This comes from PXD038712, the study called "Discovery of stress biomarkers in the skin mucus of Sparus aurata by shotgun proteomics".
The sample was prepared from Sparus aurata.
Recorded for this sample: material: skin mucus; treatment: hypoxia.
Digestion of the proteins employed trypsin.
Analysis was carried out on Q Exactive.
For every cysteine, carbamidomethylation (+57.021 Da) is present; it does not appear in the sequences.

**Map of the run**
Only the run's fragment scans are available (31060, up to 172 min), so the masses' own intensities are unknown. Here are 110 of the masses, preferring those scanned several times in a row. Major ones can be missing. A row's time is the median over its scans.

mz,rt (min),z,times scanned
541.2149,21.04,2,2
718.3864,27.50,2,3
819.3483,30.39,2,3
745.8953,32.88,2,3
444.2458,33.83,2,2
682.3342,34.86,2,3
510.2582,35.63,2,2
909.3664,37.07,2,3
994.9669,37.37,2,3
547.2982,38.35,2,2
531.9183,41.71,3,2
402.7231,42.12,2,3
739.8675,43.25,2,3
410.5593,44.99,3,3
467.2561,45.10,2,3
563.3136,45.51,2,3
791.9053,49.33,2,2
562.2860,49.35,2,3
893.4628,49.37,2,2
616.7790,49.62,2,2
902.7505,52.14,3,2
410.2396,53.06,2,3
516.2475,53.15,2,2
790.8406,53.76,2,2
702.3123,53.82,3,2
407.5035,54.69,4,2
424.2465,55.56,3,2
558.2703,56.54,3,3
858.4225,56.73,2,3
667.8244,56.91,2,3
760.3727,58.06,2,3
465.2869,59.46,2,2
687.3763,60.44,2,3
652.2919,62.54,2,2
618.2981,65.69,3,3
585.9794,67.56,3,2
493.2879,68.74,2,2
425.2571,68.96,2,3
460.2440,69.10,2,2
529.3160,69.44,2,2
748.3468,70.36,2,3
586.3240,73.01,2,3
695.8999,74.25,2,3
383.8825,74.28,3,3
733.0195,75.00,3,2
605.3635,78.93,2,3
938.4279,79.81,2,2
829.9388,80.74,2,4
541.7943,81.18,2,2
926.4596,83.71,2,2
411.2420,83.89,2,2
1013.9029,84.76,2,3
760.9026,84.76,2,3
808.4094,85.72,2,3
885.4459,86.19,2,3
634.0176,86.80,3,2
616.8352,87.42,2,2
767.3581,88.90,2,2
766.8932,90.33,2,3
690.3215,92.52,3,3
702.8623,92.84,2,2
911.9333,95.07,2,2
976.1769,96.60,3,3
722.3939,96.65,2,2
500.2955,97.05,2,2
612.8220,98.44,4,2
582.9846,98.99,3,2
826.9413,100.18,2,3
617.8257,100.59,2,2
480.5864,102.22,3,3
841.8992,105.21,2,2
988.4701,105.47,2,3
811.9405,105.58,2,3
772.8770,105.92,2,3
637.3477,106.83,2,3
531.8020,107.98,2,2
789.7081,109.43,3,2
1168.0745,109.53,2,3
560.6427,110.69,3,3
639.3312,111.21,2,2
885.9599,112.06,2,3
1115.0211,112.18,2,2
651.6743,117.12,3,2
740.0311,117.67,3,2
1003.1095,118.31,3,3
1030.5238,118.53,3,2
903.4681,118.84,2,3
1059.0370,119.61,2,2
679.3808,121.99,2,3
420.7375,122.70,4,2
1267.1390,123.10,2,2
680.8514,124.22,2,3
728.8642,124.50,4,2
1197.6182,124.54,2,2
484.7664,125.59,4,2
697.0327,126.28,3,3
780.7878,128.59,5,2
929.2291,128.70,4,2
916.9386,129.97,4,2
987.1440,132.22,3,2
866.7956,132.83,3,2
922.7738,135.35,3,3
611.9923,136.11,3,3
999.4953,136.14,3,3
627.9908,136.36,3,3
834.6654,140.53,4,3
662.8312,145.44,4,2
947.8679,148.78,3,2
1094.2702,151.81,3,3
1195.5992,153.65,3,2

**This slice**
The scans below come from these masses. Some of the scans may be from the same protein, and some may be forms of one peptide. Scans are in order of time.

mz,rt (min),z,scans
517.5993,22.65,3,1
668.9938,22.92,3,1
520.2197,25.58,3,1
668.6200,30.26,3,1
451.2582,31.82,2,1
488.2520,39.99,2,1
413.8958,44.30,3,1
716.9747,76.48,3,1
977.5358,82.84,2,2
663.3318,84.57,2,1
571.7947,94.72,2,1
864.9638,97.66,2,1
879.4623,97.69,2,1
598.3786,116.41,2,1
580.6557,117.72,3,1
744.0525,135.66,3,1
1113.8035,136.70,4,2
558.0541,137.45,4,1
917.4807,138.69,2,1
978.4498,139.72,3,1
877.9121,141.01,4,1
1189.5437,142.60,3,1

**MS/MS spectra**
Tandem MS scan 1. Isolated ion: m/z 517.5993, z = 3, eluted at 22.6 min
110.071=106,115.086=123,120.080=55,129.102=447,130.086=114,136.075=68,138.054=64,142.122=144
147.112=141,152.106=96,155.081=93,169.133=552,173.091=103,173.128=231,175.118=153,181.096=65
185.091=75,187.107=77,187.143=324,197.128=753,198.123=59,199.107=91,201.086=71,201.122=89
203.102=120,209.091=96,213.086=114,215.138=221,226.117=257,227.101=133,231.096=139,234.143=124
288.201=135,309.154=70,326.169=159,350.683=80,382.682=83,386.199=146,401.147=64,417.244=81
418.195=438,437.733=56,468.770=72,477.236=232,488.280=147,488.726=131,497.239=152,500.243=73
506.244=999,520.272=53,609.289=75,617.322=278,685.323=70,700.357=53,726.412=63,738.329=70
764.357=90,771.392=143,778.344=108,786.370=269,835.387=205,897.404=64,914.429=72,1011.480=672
First choice: LTEPVPQTNAHESK, 99%
Protein: 1-phosphatidylinositol 4,5-bisphosphate phosphodiesterase gamma (PLCG1, A0A671WFK0)
Annotated peaks: 147.112 (y1), 234.143 (y2), 500.243 (y4), 685.323 (y6), 786.370 (y7), 914.429 (y8), 1011.480 (y9), 506.244 (y9 2+), 215.138 (b2), 129.102 (y1-H2O), 130.086 (y1-NH3), 173.091 (y3-H2O 2+), 897.404 (y8-NH3), 497.239 (y9-H2O 2+), 197.128 (b2-H2O), 326.169 (b3-H2O), 187.143 (a2), 198.123 (PQ-CO internal), 199.107 (EP-CO internal), 203.102 (TE-CO internal), 209.091 (EP-H2O internal), 213.086 (TE-H2O internal), 226.117 (PQ internal), 227.101 (EP internal), 231.096 (TE internal), 110.071 (imm H)

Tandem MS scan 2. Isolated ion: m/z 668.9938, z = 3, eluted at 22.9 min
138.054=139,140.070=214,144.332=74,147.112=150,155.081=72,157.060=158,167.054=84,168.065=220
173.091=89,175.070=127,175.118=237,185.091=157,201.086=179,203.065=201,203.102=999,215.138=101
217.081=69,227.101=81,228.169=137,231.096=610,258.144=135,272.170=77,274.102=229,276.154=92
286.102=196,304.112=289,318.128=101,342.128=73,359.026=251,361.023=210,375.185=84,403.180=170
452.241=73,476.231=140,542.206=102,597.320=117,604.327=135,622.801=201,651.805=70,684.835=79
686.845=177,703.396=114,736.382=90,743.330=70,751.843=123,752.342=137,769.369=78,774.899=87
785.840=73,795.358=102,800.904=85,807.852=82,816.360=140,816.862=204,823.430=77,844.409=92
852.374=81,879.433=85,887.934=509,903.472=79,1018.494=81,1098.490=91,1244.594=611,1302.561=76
First choice: TESSEVKPEDAEVKAEEK, 99%
Protein: Chromodomain helicase DNA binding protein 4a (CHD4, A0A671W9K3)
Annotated peaks: 147.112 (y1), 276.154 (y2), 203.102 (y3 2+), 476.231 (y4), 604.327 (y5), 703.396 (y6), 903.472 (y8), 452.241 (y8 2+), 1018.494 (y9), 1244.594 (y11), 622.801 (y11 2+), 686.845 (y12 2+), 736.382 (y13 2+), 800.904 (y14 2+), 887.934 (y16 2+), 231.096 (b2), 318.128 (b3), 1302.561 (b12), 258.144 (y2-H2O), 157.060 (SS-H2O internal), 173.091 (AE-CO internal), 175.070 (SS internal), 201.086 (AE internal), 217.081 (ES internal), 227.101 (PE internal), 228.169 (VK internal), 286.102 (ESS-H2O internal), 304.112 (ESS internal), 342.128 (PED internal), 403.180 (SSEV internal), 542.206 (PEDAE internal)

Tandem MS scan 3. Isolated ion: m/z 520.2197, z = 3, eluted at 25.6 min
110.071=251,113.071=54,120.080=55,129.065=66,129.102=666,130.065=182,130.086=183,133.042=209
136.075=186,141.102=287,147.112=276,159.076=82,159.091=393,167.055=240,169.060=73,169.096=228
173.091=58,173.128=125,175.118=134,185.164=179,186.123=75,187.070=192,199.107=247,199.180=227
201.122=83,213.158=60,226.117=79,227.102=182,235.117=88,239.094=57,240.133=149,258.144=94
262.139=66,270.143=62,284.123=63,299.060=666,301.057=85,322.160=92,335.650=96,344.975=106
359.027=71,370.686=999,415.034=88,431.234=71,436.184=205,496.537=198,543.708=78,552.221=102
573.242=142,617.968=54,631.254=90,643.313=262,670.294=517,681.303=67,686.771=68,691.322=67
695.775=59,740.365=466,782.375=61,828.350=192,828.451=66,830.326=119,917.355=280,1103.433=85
First choice: APEGTWSCPHCEK, 99%
Protein: Chromodomain helicase DNA binding protein 4a (CHD4, A0A671W9K3)
Annotated peaks: 147.112 (y1), 436.184 (y3), 573.242 (y4), 670.294 (y5), 335.650 (y5 2+), 830.326 (y6), 917.355 (y7), 1103.433 (y8), 552.221 (y8 2+), 631.254 (y10 2+), 695.775 (y11 2+), 496.537 (y12 3+), 169.096 (b2), 129.102 (y1-H2O), 130.086 (y1-NH3), 258.144 (y2-H2O), 543.708 (y8-NH3 2+), 686.771 (y11-H2O 2+), 141.102 (a2), 270.143 (a3), 284.123 (PEG internal), 110.071 (imm H), 133.042 (imm C(cam)), 159.091 (imm W)

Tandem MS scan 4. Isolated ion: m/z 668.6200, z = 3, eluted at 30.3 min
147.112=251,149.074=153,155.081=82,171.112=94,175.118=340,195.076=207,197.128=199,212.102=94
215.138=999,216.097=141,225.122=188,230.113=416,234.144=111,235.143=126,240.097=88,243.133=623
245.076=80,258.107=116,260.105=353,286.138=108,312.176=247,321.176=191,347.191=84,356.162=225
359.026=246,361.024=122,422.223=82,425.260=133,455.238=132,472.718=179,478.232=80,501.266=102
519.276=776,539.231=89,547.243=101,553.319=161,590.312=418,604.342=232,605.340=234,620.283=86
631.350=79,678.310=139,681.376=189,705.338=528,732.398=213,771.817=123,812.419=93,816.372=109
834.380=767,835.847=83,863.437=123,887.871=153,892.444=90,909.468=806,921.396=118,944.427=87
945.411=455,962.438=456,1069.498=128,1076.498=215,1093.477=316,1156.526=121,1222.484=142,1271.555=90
First choice: TQSQQCDSCPMQQLHR, 99%
Protein: TBC1 domain family member 1 (TBC1D1, A0A671TLG7)
Annotated peaks: 175.118 (y1), 312.176 (y2), 425.260 (y3), 553.319 (y4), 681.376 (y5), 812.419 (y6), 909.468 (y7), 455.238 (y7 2+), 1069.498 (y8), 1156.526 (y9), 1271.555 (y10), 887.871 (y14 2+), 230.113 (b2), 892.444 (y7-NH3), 771.817 (y12-NH3 2+), 835.847 (y13-NH3 2+), 212.102 (b2-H2O)
Probably mixed in: LGDENEAEMAEK, charge 2, m/z 668.29; its peaks: 147.112 (y1), 171.112 (b2), 286.138 (b3), 347.191 (y3), 478.232 (y4), 678.310 (y6), 921.396 (y8), 1222.484 (y11)

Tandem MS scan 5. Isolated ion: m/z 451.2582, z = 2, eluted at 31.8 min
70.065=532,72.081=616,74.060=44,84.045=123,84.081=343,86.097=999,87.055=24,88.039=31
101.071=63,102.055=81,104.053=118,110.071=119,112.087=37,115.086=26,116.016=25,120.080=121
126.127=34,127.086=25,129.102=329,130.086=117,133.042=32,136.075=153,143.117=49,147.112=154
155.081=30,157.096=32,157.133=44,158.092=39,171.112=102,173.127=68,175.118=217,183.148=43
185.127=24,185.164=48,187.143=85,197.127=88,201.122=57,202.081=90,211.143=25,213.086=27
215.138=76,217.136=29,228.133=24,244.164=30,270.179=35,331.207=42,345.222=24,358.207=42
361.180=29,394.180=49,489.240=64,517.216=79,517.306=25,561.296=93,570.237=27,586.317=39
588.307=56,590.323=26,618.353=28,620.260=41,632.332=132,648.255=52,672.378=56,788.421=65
First choice: LGVASEVAR, 99%
Protein: Cell division cycle 5-like protein (CDC5L, A0A671VPG4)
Annotated peaks: 175.118 (y1), 345.222 (y3), 561.296 (y5), 632.332 (y6), 788.421 (y8), 171.112 (b2), 270.179 (b3), 158.092 (y1-NH3), 143.117 (a2), 228.133 (GVA internal), 72.081 (imm V), 84.045 (imm E-H2O), 86.097 (imm L/I), 102.055 (imm E), 112.087 (imm R-NH3)

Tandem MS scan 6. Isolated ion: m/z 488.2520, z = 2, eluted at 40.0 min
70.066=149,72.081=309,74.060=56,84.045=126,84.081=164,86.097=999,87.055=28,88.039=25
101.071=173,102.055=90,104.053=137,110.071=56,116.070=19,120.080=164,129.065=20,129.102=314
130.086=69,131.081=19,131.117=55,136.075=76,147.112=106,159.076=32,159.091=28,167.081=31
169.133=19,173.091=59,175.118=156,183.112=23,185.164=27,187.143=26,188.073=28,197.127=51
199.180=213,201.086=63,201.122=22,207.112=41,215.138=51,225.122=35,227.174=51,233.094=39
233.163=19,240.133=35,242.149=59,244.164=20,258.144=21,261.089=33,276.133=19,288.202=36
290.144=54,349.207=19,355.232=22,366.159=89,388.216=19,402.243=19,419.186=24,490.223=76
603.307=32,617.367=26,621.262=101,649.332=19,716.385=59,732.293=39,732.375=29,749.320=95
First choice: LIQMAEDR, 50%; or LLQMAEDR, 50%
I/L variants: identical fragment masses.
Protein: RNA helicase (DDX5, A0A671TY49)
Annotated peaks for the first candidate: 175.118 (y1), 290.144 (y2), 419.186 (y3), 490.223 (y4), 621.262 (y5), 749.320 (y6), 227.174 (b2), 355.232 (b3), 732.293 (y6-NH3), 366.159 (y6-H2O 2+), 199.180 (a2), 173.091 (AE-CO internal), 201.086 (AE internal), 242.149 (IQ internal), 84.045 (imm E-H2O), 86.097 (imm L/I), 88.039 (imm D), 101.071 (imm Q), 102.055 (imm E), 104.053 (imm M)

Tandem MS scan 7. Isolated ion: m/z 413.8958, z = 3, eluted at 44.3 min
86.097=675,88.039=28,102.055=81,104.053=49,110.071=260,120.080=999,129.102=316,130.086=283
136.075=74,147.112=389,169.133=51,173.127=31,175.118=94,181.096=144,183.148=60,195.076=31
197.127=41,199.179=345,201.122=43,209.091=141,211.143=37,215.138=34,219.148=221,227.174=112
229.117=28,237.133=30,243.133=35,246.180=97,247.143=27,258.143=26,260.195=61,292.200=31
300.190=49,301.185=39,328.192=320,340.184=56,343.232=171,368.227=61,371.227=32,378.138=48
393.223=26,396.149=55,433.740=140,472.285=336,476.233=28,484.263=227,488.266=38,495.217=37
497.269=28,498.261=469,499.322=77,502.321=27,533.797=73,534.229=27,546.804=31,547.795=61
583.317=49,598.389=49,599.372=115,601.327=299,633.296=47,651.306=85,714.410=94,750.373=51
First choice: FVEEHVGVPVK, 99%
Protein: Adenylosuccinate synthetase isozyme 2 (ADSS2, A0A671YIF1)
Annotated peaks: 147.112 (y1), 246.180 (y2), 343.232 (y3), 499.322 (y5), 598.389 (y6), 368.227 (y7 2+), 497.269 (y9 2+), 546.804 (y10 2+), 247.143 (b2), 129.102 (y1-H2O), 130.086 (y1-NH3), 488.266 (y9-H2O 2+), 219.148 (a2), 378.138 (EEH-H2O internal), 393.223 (HVGV internal), 396.149 (EEH internal), 495.217 (VEEH internal), 102.055 (imm E), 110.071 (imm H), 120.080 (imm F)

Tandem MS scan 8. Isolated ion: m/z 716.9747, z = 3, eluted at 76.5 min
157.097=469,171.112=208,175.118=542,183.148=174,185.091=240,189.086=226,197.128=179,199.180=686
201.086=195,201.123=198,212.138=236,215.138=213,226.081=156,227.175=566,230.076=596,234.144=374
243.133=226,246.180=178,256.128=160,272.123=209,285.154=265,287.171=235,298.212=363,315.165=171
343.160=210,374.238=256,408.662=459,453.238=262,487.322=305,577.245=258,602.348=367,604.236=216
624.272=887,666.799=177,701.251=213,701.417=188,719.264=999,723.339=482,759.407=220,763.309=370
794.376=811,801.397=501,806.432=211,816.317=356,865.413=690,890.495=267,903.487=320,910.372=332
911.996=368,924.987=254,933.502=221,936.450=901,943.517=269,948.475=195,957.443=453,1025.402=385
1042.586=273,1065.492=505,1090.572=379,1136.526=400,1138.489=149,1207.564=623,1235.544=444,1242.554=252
First choice: KNDMDDPPPIDFGEGEEDK isolated at M+1, 99%
Protein: Chromodomain helicase DNA binding protein 4a (CHD4, A0A671W9K3)
Annotated peaks: 577.245 (y5), 763.309 (y7), 910.372 (y8), 1025.402 (y9), 1138.489 (y10), 1235.544 (y11), 666.799 (y12 2+), 604.236 (b5), 719.264 (b6), 816.317 (b7), 408.662 (b7 2+), 701.251 (b6-H2O)

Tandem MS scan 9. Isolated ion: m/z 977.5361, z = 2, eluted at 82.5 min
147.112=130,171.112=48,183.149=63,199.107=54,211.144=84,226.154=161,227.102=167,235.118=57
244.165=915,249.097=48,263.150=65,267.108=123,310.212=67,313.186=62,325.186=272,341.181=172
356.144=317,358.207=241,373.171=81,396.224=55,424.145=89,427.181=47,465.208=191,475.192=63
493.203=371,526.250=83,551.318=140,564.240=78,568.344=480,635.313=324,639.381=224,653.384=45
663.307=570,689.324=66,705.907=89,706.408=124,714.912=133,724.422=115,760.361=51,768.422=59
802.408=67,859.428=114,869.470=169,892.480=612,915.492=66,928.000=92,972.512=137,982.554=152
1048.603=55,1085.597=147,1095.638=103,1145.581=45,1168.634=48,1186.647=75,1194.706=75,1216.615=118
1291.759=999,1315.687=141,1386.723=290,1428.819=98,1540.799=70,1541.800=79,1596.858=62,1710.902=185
First choice: VAPEEHPVLLTEAPLNPK, 99%
Protein: Actin, non-muscle 6.2 (LOC115581364, A0A671UDE5)
Annotated peaks: 147.112 (y1), 244.165 (y2), 358.207 (y3), 568.344 (y5), 639.381 (y6), 768.422 (y7), 869.470 (y8), 982.554 (y9), 1095.638 (y10), 1194.706 (y11), 1291.759 (y12), 1428.819 (y13), 714.912 (y13 2+), 892.480 (y16 2+), 928.000 (y17 2+), 171.112 (b2), 526.250 (b5), 663.307 (b6), 760.361 (b7), 859.428 (b8), 972.512 (b9), 1085.597 (b10), 1186.647 (b11), 1315.687 (b12), 1386.723 (b13), 1596.858 (b15), 1710.902 (b16), 226.154 (y2-H2O), 341.181 (y3-NH3), 551.318 (y5-NH3), 705.907 (y13-H2O 2+), 1168.634 (b11-H2O), 635.313 (a6), 183.149 (PL-CO internal), 199.107 (PE-CO internal), 211.144 (PL internal), 227.102 (PE internal), 235.118 (HP internal), 249.097 (EH-H2O internal), 267.108 (EH internal), 310.212 (PVL internal), 325.186 (PLN internal), 356.144 (PEE internal), 396.224 (APLN internal), 427.181 (APEE internal), 493.203 (PEEH internal), 653.384 (PVLLTE internal), 689.324 (PEEHPV internal), 706.408 (y13-H2O 2+ M+1)

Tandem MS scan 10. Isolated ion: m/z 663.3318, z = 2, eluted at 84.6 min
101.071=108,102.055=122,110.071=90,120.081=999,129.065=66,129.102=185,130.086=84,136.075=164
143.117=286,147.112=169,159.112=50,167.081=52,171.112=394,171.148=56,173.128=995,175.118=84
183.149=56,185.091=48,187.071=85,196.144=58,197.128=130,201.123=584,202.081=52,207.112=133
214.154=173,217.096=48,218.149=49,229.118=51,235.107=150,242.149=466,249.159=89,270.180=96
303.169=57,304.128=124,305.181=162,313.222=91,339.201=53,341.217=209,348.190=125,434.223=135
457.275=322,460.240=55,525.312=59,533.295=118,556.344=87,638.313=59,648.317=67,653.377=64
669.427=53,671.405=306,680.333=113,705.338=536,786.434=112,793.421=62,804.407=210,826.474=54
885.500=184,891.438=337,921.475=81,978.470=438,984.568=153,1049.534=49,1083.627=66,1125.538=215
First choice: SLFSSVGDVESAK, 99%
Protein: ELAV-like protein (ELAVL1, A0A671TY45)
Annotated peaks: 147.112 (y1), 218.149 (y2), 305.181 (y3), 434.223 (y4), 533.295 (y5), 648.317 (y6), 705.338 (y7), 804.407 (y8), 891.438 (y9), 978.470 (y10), 1125.538 (y11), 201.123 (b2), 348.190 (b3), 129.102 (y1-H2O), 130.086 (y1-NH3), 173.128 (a2), 207.112 (FS-CO internal), 217.096 (FS-H2O internal), 229.118 (VE internal), 235.107 (FS internal), 102.055 (imm E), 120.081 (imm F)

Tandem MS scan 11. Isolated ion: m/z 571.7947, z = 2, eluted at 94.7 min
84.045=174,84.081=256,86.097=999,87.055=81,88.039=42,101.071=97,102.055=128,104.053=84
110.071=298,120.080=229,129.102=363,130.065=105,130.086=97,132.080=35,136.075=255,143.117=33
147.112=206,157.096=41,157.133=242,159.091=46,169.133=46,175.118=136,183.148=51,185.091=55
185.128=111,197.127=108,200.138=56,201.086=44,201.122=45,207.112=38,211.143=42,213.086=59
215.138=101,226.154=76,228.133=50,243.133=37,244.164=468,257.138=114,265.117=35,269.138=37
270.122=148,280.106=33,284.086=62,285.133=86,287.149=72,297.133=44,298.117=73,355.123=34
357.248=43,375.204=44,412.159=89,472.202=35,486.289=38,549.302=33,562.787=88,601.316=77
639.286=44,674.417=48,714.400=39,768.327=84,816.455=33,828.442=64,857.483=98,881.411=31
First choice: QWNLDELPK, 99%
Protein: RNA helicase (DDX5, A0A671TY49)
Annotated peaks: 147.112 (y1), 244.164 (y2), 357.248 (y3), 486.289 (y4), 601.316 (y5), 714.400 (y6), 828.442 (y7), 129.102 (y1-H2O), 130.086 (y1-NH3), 226.154 (y2-H2O), 297.133 (b2-H2O), 298.117 (b2-NH3), 412.159 (b3-NH3), 639.286 (b5-H2O), 768.327 (b6-H2O), 881.411 (b7-H2O), 101.071 (a1), 287.149 (a2), 562.787 (p-H2O 2+), 472.202 (NLDE internal), 84.045 (imm E-H2O), 84.081 (imm K-NH3), 86.097 (imm L/I), 87.055 (imm N), 88.039 (imm D), 102.055 (imm E), 159.091 (imm W)

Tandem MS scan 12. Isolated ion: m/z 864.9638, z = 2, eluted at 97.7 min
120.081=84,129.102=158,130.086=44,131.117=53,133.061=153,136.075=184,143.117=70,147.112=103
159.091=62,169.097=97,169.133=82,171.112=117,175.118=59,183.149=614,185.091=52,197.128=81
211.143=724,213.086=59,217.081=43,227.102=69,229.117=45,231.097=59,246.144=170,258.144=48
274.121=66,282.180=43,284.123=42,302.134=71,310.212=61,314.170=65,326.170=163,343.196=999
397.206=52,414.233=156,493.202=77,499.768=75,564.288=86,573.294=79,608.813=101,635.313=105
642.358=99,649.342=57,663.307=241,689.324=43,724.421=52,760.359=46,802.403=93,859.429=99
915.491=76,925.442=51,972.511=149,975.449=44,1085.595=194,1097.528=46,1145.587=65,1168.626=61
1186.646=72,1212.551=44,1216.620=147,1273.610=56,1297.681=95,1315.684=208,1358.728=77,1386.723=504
Relative to scan 9, this peptide measures about 225.14 Da lighter. Shared peaks include that scan's b6, b7, b8, b9, b10, b11, b12 and b13. Shifted by that mass: that scan's y3 to 133.061 (y1 here), y5 to 343.196 (y3 here), y6 to 414.233 (y4 here).
First choice: VAPEEHPVLLTEAPLN, 99%
Protein: Actin, non-muscle 6.2 (LOC115581364, A0A671UDE5)
Annotated peaks: 133.061 (y1), 246.144 (y2), 343.196 (y3), 414.233 (y4), 171.112 (b2), 397.206 (b4), 663.307 (b6), 760.359 (b7), 859.429 (b8), 972.511 (b9), 1085.595 (b10), 1186.646 (b11), 1315.684 (b12), 1386.723 (b13), 229.117 (y2-NH3), 326.170 (y3-NH3), 1168.626 (b11-H2O), 1297.681 (b12-H2O), 649.342 (b12-H2O 2+), 143.117 (a2), 635.313 (a6), 1358.728 (a13), 169.097 (AP internal), 169.133 (PV-CO internal), 183.149 (PL-CO internal), 197.128 (PV internal), 211.143 (PL internal), 213.086 (TE-H2O internal), 227.102 (PE internal), 231.097 (TE internal), 282.180 (APL internal), 284.123 (TEA-H2O internal), 302.134 (TEA internal), 310.212 (PVL internal), 493.202 (PEEH internal), 689.324 (PEEHPV internal)

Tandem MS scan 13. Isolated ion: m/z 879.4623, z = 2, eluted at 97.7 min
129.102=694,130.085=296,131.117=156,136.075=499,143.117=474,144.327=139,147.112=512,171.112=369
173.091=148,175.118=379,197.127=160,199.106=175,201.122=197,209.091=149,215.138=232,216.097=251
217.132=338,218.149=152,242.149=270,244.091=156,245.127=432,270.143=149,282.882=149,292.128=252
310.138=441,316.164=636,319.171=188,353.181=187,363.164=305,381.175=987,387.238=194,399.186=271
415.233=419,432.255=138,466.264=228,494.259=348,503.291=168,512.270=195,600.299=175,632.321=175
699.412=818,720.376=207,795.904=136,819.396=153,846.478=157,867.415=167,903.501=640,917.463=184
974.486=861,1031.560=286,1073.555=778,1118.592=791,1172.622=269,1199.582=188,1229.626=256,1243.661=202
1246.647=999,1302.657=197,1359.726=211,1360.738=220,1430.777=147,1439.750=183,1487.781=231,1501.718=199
First choice: EPTAIQSQGFPVALSGR, 99%
Protein: a variant or close relative of RNA helicase (DDX5, A0A671TY49)
Annotated peaks: 175.118 (y1), 319.171 (y3), 432.255 (y4), 503.291 (y5), 699.412 (y7), 846.478 (y8), 903.501 (y9), 1031.560 (y10), 1118.592 (y11), 1246.647 (y12), 1359.726 (y13), 1430.777 (y14), 399.186 (b4), 512.270 (b5), 1439.750 (b14), 415.233 (y4-NH3), 1229.626 (y12-NH3), 209.091 (b2-H2O), 310.138 (b3-H2O), 381.175 (b4-H2O), 494.259 (b5-H2O), 199.106 (a2), 143.117 (VA-CO internal), 171.112 (VA internal), 173.091 (TA internal), 197.127 (PV internal), 201.122 (LS internal), 216.097 (QS internal), 217.132 (FP-CO internal), 242.149 (IQ internal), 245.127 (FP internal), 270.143 (PTA internal), 1360.738 (y13 M+1)

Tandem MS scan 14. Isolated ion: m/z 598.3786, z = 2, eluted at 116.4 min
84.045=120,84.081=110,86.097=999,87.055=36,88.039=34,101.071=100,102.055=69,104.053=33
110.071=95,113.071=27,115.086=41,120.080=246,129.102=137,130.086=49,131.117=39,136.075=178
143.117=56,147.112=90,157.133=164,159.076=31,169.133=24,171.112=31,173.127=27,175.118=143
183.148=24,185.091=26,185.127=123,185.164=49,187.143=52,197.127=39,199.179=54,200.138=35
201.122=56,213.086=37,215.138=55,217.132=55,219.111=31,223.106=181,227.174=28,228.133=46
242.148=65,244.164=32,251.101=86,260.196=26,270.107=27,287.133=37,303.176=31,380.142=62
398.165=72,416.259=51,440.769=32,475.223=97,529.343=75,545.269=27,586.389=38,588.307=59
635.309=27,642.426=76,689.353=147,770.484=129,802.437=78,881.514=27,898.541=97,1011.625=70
First choice: AILQQILLQR, 99%
Protein: TBC1 domain family member 1 (TBC1D1, A0A671TLG7)
Annotated peaks: 175.118 (y1), 303.176 (y2), 416.259 (y3), 529.343 (y4), 642.426 (y5), 770.484 (y6), 898.541 (y7), 1011.625 (y8), 185.127 (b2), 881.514 (y7-NH3), 157.133 (a2), 84.045 (imm Q-NH3), 86.097 (imm L/I), 101.071 (imm Q)

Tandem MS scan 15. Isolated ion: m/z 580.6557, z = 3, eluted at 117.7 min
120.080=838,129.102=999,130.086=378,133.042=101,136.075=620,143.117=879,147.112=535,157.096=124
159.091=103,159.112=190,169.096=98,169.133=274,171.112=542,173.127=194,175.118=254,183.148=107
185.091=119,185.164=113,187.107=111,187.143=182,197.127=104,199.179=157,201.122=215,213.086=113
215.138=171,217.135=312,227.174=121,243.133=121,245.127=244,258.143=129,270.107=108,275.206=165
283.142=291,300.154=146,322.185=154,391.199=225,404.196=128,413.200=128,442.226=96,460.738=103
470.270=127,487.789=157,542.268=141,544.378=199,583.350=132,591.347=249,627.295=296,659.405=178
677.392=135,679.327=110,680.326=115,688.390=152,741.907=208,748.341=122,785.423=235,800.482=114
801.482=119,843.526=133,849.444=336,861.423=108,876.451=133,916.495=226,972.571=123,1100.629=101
First choice: AVSPDGLQEAIDGLVKK, 99%
Protein: Phosphoacetylglucosamine mutase (PGM3, A0A671X0C9)
Annotated peaks: 147.112 (y1), 275.206 (y2), 544.378 (y5), 659.405 (y6), 843.526 (y8), 972.571 (y9), 1100.629 (y10), 741.907 (y14 2+), 785.423 (y15 2+), 171.112 (b2), 258.143 (b3), 129.102 (y1-H2O), 130.086 (y1-NH3), 143.117 (a2), 270.107 (PDG internal), 300.154 (AID internal), 442.226 (LQEA internal)

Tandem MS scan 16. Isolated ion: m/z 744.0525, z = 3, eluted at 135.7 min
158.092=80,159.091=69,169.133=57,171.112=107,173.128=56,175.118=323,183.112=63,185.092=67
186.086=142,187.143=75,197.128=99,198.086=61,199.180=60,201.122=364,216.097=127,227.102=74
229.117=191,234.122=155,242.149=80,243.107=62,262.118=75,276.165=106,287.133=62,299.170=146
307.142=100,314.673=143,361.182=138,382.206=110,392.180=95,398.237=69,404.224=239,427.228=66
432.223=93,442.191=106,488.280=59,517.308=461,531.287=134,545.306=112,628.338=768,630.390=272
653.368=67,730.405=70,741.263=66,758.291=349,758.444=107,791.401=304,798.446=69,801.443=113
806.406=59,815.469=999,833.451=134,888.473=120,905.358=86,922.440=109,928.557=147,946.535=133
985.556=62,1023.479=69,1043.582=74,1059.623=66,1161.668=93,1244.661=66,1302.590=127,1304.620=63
First choice: VGIGAFPSEQSNDIGQLLQTR, 99%
Protein: Adenylosuccinate synthetase isozyme 2 (ADSS2, A0A671YIF1)
Annotated peaks: 175.118 (y1), 276.165 (y2), 404.224 (y3), 517.308 (y4), 630.390 (y5), 758.444 (y6), 815.469 (y7), 928.557 (y8), 1043.582 (y9), 1244.661 (y11), 398.237 (b5), 545.306 (b6), 1302.590 (b13), 158.092 (y1-NH3), 798.446 (y7-NH3), 242.149 (IGA internal), 299.170 (IGQ internal), 442.191 (PSEQ internal)
Probably mixed in: DLYANTVLSGGTTM[Oxidation]YPGIADR, charge 3, m/z 744.36; its peaks: 229.117 (b2), 361.182 (y3), 392.180 (b3), 531.287 (y5), 628.338 (y6), 791.401 (y7)

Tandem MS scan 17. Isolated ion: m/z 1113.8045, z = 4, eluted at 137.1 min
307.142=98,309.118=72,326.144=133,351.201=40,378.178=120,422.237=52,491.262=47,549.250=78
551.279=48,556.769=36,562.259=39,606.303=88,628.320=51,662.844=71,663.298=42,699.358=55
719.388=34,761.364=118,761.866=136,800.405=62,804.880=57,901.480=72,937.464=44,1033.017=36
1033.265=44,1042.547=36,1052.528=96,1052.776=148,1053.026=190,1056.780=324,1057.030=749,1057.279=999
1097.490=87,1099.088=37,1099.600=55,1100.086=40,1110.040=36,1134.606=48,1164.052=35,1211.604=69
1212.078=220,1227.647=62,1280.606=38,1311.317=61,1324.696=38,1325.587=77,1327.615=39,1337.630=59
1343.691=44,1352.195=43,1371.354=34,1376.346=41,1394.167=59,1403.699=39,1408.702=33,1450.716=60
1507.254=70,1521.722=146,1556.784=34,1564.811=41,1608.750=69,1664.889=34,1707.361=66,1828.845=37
First choice: none found

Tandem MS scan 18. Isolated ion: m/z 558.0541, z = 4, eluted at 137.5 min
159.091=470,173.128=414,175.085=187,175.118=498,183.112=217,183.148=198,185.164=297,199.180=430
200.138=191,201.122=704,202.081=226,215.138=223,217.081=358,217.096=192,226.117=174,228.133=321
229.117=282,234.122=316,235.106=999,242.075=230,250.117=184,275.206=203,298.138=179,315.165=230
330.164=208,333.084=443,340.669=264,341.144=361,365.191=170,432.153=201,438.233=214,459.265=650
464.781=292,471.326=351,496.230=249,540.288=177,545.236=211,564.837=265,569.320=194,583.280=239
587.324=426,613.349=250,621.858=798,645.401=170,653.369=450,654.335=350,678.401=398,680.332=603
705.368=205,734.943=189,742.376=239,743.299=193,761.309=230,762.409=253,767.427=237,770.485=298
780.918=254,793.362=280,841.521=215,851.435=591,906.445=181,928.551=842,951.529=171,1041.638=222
First choice: DGCVLSELINSLSAGNKPVKK, 99%
Protein: Transgelin (TAGLN, A0A671TGS5)
Annotated peaks: 275.206 (y2), 471.326 (y4), 770.485 (y7), 841.521 (y8), 928.551 (y9), 464.781 (y9 2+), 1041.638 (y10), 564.837 (y11 2+), 621.858 (y12 2+), 678.401 (y13 2+), 734.943 (y14 2+), 333.084 (b3), 432.153 (b4), 545.236 (b5), 761.309 (b7), 613.349 (y12-NH3 2+), 743.299 (b7-H2O), 315.165 (INS internal), 330.164 (LSE internal)

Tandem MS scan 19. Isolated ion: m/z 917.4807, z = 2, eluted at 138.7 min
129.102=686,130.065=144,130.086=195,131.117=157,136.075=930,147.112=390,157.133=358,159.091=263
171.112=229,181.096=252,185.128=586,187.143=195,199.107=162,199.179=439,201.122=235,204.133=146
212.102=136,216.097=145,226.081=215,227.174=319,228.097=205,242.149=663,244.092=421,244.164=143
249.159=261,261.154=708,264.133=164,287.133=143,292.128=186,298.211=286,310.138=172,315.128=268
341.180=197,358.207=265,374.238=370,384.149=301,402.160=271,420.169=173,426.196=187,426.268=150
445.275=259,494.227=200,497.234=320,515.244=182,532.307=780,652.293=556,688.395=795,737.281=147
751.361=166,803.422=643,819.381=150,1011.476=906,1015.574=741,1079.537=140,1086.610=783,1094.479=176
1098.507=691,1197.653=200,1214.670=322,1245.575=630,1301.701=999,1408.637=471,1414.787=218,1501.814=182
First choice: SSSASLSQAVLDGVSALGGK, 99%
Protein: Phosphoacetylglucosamine mutase (PGM3, A0A671X0C9)
Annotated peaks: 147.112 (y1), 204.133 (y2), 261.154 (y3), 374.238 (y4), 445.275 (y5), 532.307 (y6), 688.395 (y8), 803.422 (y9), 1015.574 (y11), 1086.610 (y12), 1214.670 (y13), 1301.701 (y14), 1414.787 (y15), 1501.814 (y16), 420.169 (b5), 819.381 (b9), 129.102 (y1-H2O), 130.086 (y1-NH3), 244.092 (b3-H2O), 315.128 (b4-H2O), 402.160 (b5-H2O), 515.244 (b6-H2O), 157.133 (AL-CO internal), 171.112 (AV internal), 185.128 (AL internal), 201.122 (SL internal), 216.097 (SQ internal), 242.149 (ALG internal), 287.133 (SQA internal)

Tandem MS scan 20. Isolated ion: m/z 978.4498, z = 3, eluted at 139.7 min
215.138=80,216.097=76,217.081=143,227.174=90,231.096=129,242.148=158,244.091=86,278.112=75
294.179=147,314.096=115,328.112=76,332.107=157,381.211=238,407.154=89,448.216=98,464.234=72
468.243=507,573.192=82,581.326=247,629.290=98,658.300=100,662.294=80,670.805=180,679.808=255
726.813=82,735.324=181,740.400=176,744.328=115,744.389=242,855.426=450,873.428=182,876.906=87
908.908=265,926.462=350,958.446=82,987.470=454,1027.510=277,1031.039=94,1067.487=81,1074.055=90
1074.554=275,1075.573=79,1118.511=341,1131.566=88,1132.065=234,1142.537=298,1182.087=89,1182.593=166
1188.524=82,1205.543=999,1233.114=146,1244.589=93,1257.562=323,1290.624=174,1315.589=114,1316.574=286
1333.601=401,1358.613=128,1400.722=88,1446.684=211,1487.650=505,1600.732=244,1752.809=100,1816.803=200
First choice: LLDRNQDATDDTELQSMNEYLSSFK, 99%
Protein: Chromodomain helicase DNA binding protein 4a (CHD4, A0A671W9K3)
Annotated peaks: 294.179 (y2), 381.211 (y3), 468.243 (y4), 581.326 (y5), 744.389 (y6), 873.428 (y7), 987.470 (y8), 1118.511 (y9), 1205.543 (y10), 1333.601 (y11), 1446.684 (y12), 227.174 (b2), 740.400 (b6), 855.426 (b7), 926.462 (b8), 1027.510 (b9), 1142.537 (b10), 1257.562 (b11), 629.290 (b11 2+), 1358.613 (b12), 679.808 (b12 2+), 1487.650 (b13), 744.328 (b13 2+), 1600.732 (b14), 1188.524 (y10-NH3), 1315.589 (y11-H2O), 1316.574 (y11-NH3), 658.300 (y11-H2O 2+), 670.805 (b12-H2O 2+), 735.324 (b13-H2O 2+), 216.097 (QS internal), 217.081 (TD internal), 231.096 (TE internal), 242.148 (LQ internal), 244.091 (QD internal), 314.096 (TDD-H2O internal), 332.107 (TDD internal), 407.154 (NEY internal)

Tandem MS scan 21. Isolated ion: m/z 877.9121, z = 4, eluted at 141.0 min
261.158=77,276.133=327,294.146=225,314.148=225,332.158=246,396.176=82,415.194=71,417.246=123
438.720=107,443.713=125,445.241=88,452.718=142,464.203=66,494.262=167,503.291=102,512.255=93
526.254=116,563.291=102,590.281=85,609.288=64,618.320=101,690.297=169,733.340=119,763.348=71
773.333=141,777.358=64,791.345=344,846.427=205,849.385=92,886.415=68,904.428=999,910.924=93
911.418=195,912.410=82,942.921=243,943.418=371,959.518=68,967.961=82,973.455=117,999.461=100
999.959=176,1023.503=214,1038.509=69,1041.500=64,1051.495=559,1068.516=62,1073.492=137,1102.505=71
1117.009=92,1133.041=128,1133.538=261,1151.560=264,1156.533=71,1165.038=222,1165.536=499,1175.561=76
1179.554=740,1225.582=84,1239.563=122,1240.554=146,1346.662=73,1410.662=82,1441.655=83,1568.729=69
First choice: FRCPETLFQPSFIGMESAGIHETTYN[Deamidated]SIM[Oxidation]K, 45%; or another sequence or form, 55%
Protein: Actin, non-muscle 6.2 (LOC115581364, A0A671UDE5), if the peptide is right
Annotated peaks: 294.146 (y2), 494.262 (y4), 609.288 (y5), 1240.554 (y10), 1410.662 (y12), 1568.729 (y14), 849.385 (y15 2+), 943.418 (y17 2+), 999.959 (y18 2+), 1073.492 (y19 2+), 1117.009 (y20 2+), 1165.536 (y21 2+), 777.358 (y21 3+), 464.203 (b3), 690.297 (b5), 791.345 (b6), 396.176 (b6 2+), 904.428 (b7), 452.718 (b7 2+), 1051.495 (b8), 526.254 (b8 2+), 1179.554 (b9), 590.281 (b9 2+), 911.418 (y17-CH4SO 2+), 967.961 (y18-CH4SO 2+), 1133.538 (y21-CH4SO 2+), 1156.533 (y21-H2O 2+), 773.333 (b6-H2O), 886.415 (b7-H2O), 443.713 (b7-H2O 2+), 1441.655 (b25-H2O 2+), 763.348 (a6), 1023.503 (a8), 1151.560 (a9), 261.158 (LF internal), 276.133 (FQ internal), 314.148 (PSF-H2O internal), 332.158 (PSF internal), 445.241 (PSFI internal)

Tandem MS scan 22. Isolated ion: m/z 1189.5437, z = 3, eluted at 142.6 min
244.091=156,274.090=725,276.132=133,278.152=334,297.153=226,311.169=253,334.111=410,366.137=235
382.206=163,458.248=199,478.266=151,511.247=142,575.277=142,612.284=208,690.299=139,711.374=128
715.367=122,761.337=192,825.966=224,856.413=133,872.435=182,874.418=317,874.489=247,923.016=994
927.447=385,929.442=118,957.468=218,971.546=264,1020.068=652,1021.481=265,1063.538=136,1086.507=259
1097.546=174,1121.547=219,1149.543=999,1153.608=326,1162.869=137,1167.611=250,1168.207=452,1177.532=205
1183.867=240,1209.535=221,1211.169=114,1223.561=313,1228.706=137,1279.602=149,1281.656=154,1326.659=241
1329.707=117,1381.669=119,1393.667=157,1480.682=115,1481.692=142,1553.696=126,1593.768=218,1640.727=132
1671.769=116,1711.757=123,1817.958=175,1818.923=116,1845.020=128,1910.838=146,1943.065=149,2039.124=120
First choice: FRCPEALFQPSFLGM[Oxidation]ESCGIHETTYNSIMK, 99%
Protein: a variant or close relative of Actin, non-muscle 6.2 (LOC115581364, A0A671UDE5)
Annotated peaks: 278.152 (y2), 478.266 (y4), 856.413 (y7), 957.468 (y8), 1086.507 (y9), 1223.561 (y10), 612.284 (y10 2+), 1393.667 (y12), 1553.696 (y13), 1640.727 (y14), 1209.535 (y21 2+), 690.299 (b5), 761.337 (b6), 874.418 (b7), 1021.481 (b8), 511.247 (b8 2+), 1149.543 (b9), 575.277 (b9 2+), 1480.682 (b12), 1593.768 (b13), 1177.532 (y21-CH4SO 2+), 1121.547 (a9), 1168.207 (p-CH4SO 3+), 1183.867 (p-NH3 3+), 1481.692 (b12 M+1)

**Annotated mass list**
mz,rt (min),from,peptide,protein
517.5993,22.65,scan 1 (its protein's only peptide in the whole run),LTEPVPQTNAHESK,PLCG1 (rests on one peptide)
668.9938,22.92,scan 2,TESSEVKPEDAEVKAEEK,CHD4
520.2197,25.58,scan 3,APEGTWSCPHCEK,CHD4
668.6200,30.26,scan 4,TQSQQCDSCPMQQLHR,TBC1D1
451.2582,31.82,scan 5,LGVASEVAR,CDC5L
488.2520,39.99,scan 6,LIQMAEDR (I or L uncertain),DDX5
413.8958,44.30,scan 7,FVEEHVGVPVK,ADSS2
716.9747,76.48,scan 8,KNDMDDPPPIDFGEGEEDK isolated at M+1,CHD4
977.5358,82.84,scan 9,VAPEEHPVLLTEAPLNPK,"Actin, non-muscle 6.2 (A0A671UDE5)"
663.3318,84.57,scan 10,SLFSSVGDVESAK,ELAVL1
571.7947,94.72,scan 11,QWNLDELPK,DDX5
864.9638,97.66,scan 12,VAPEEHPVLLTEAPLN,"Actin, non-muscle 6.2 (A0A671UDE5)"
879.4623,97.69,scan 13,EPTAIQSQGFPVALSGR,a variant or close relative of DDX5
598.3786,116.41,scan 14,AILQQILLQR,TBC1D1
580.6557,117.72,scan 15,AVSPDGLQEAIDGLVKK,PGM3
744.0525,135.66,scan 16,VGIGAFPSEQSNDIGQLLQTR,ADSS2
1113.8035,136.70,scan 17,unlabelled,-
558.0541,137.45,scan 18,DGCVLSELINSLSAGNKPVKK,TAGLN
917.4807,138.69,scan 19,SSSASLSQAVLDGVSALGGK,PGM3
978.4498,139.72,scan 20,LLDRNQDATDDTELQSMNEYLSSFK,CHD4
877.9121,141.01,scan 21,FRCPETLFQPSFIGMESAGIHETTYN[Deamidated]SIM[Oxidation]K (only a guess),"Actin, non-muscle 6.2 (A0A671UDE5), if the peptide is right"
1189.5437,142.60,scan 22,FRCPEALFQPSFLGM[Oxidation]ESCGIHETTYNSIMK,"a variant or close relative of Actin, non-muscle 6.2 (A0A671UDE5)"

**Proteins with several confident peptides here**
- Scans 2, 3, 8 and 20: 4 peptides of Chromodomain helicase DNA binding protein 4a (CHD4, A0A671W9K3). These scans cover residues 405-417, 576-594, 1255-1279 and 1668-1685 of its 1804 residues.
- Scans 4 and 14: 2 peptides of TBC1 domain family member 1 (TBC1D1, A0A671TLG7). These scans cover residues 489-504 and 929-938 of its 1393 residues.
- Scans 6, 11 and 13: 3 peptides of RNA helicase (DDX5, A0A671TY49) or of its close relatives.
- Scans 7 and 16: 2 peptides of Adenylosuccinate synthetase isozyme 2 (ADSS2, A0A671YIF1). These scans cover residues 351-371 and 478-488 of its 503 residues.
- Scans 9, 12 and 22: 3 peptides of Actin, non-muscle 6.2 (LOC115581364, A0A671UDE5) or of its close relatives. Scan 21 may belong here too.
- Scans 15 and 19: 2 peptides of Phosphoacetylglucosamine mutase (PGM3, A0A671X0C9). These scans cover residues 133-152 and 475-491 of its 546 residues.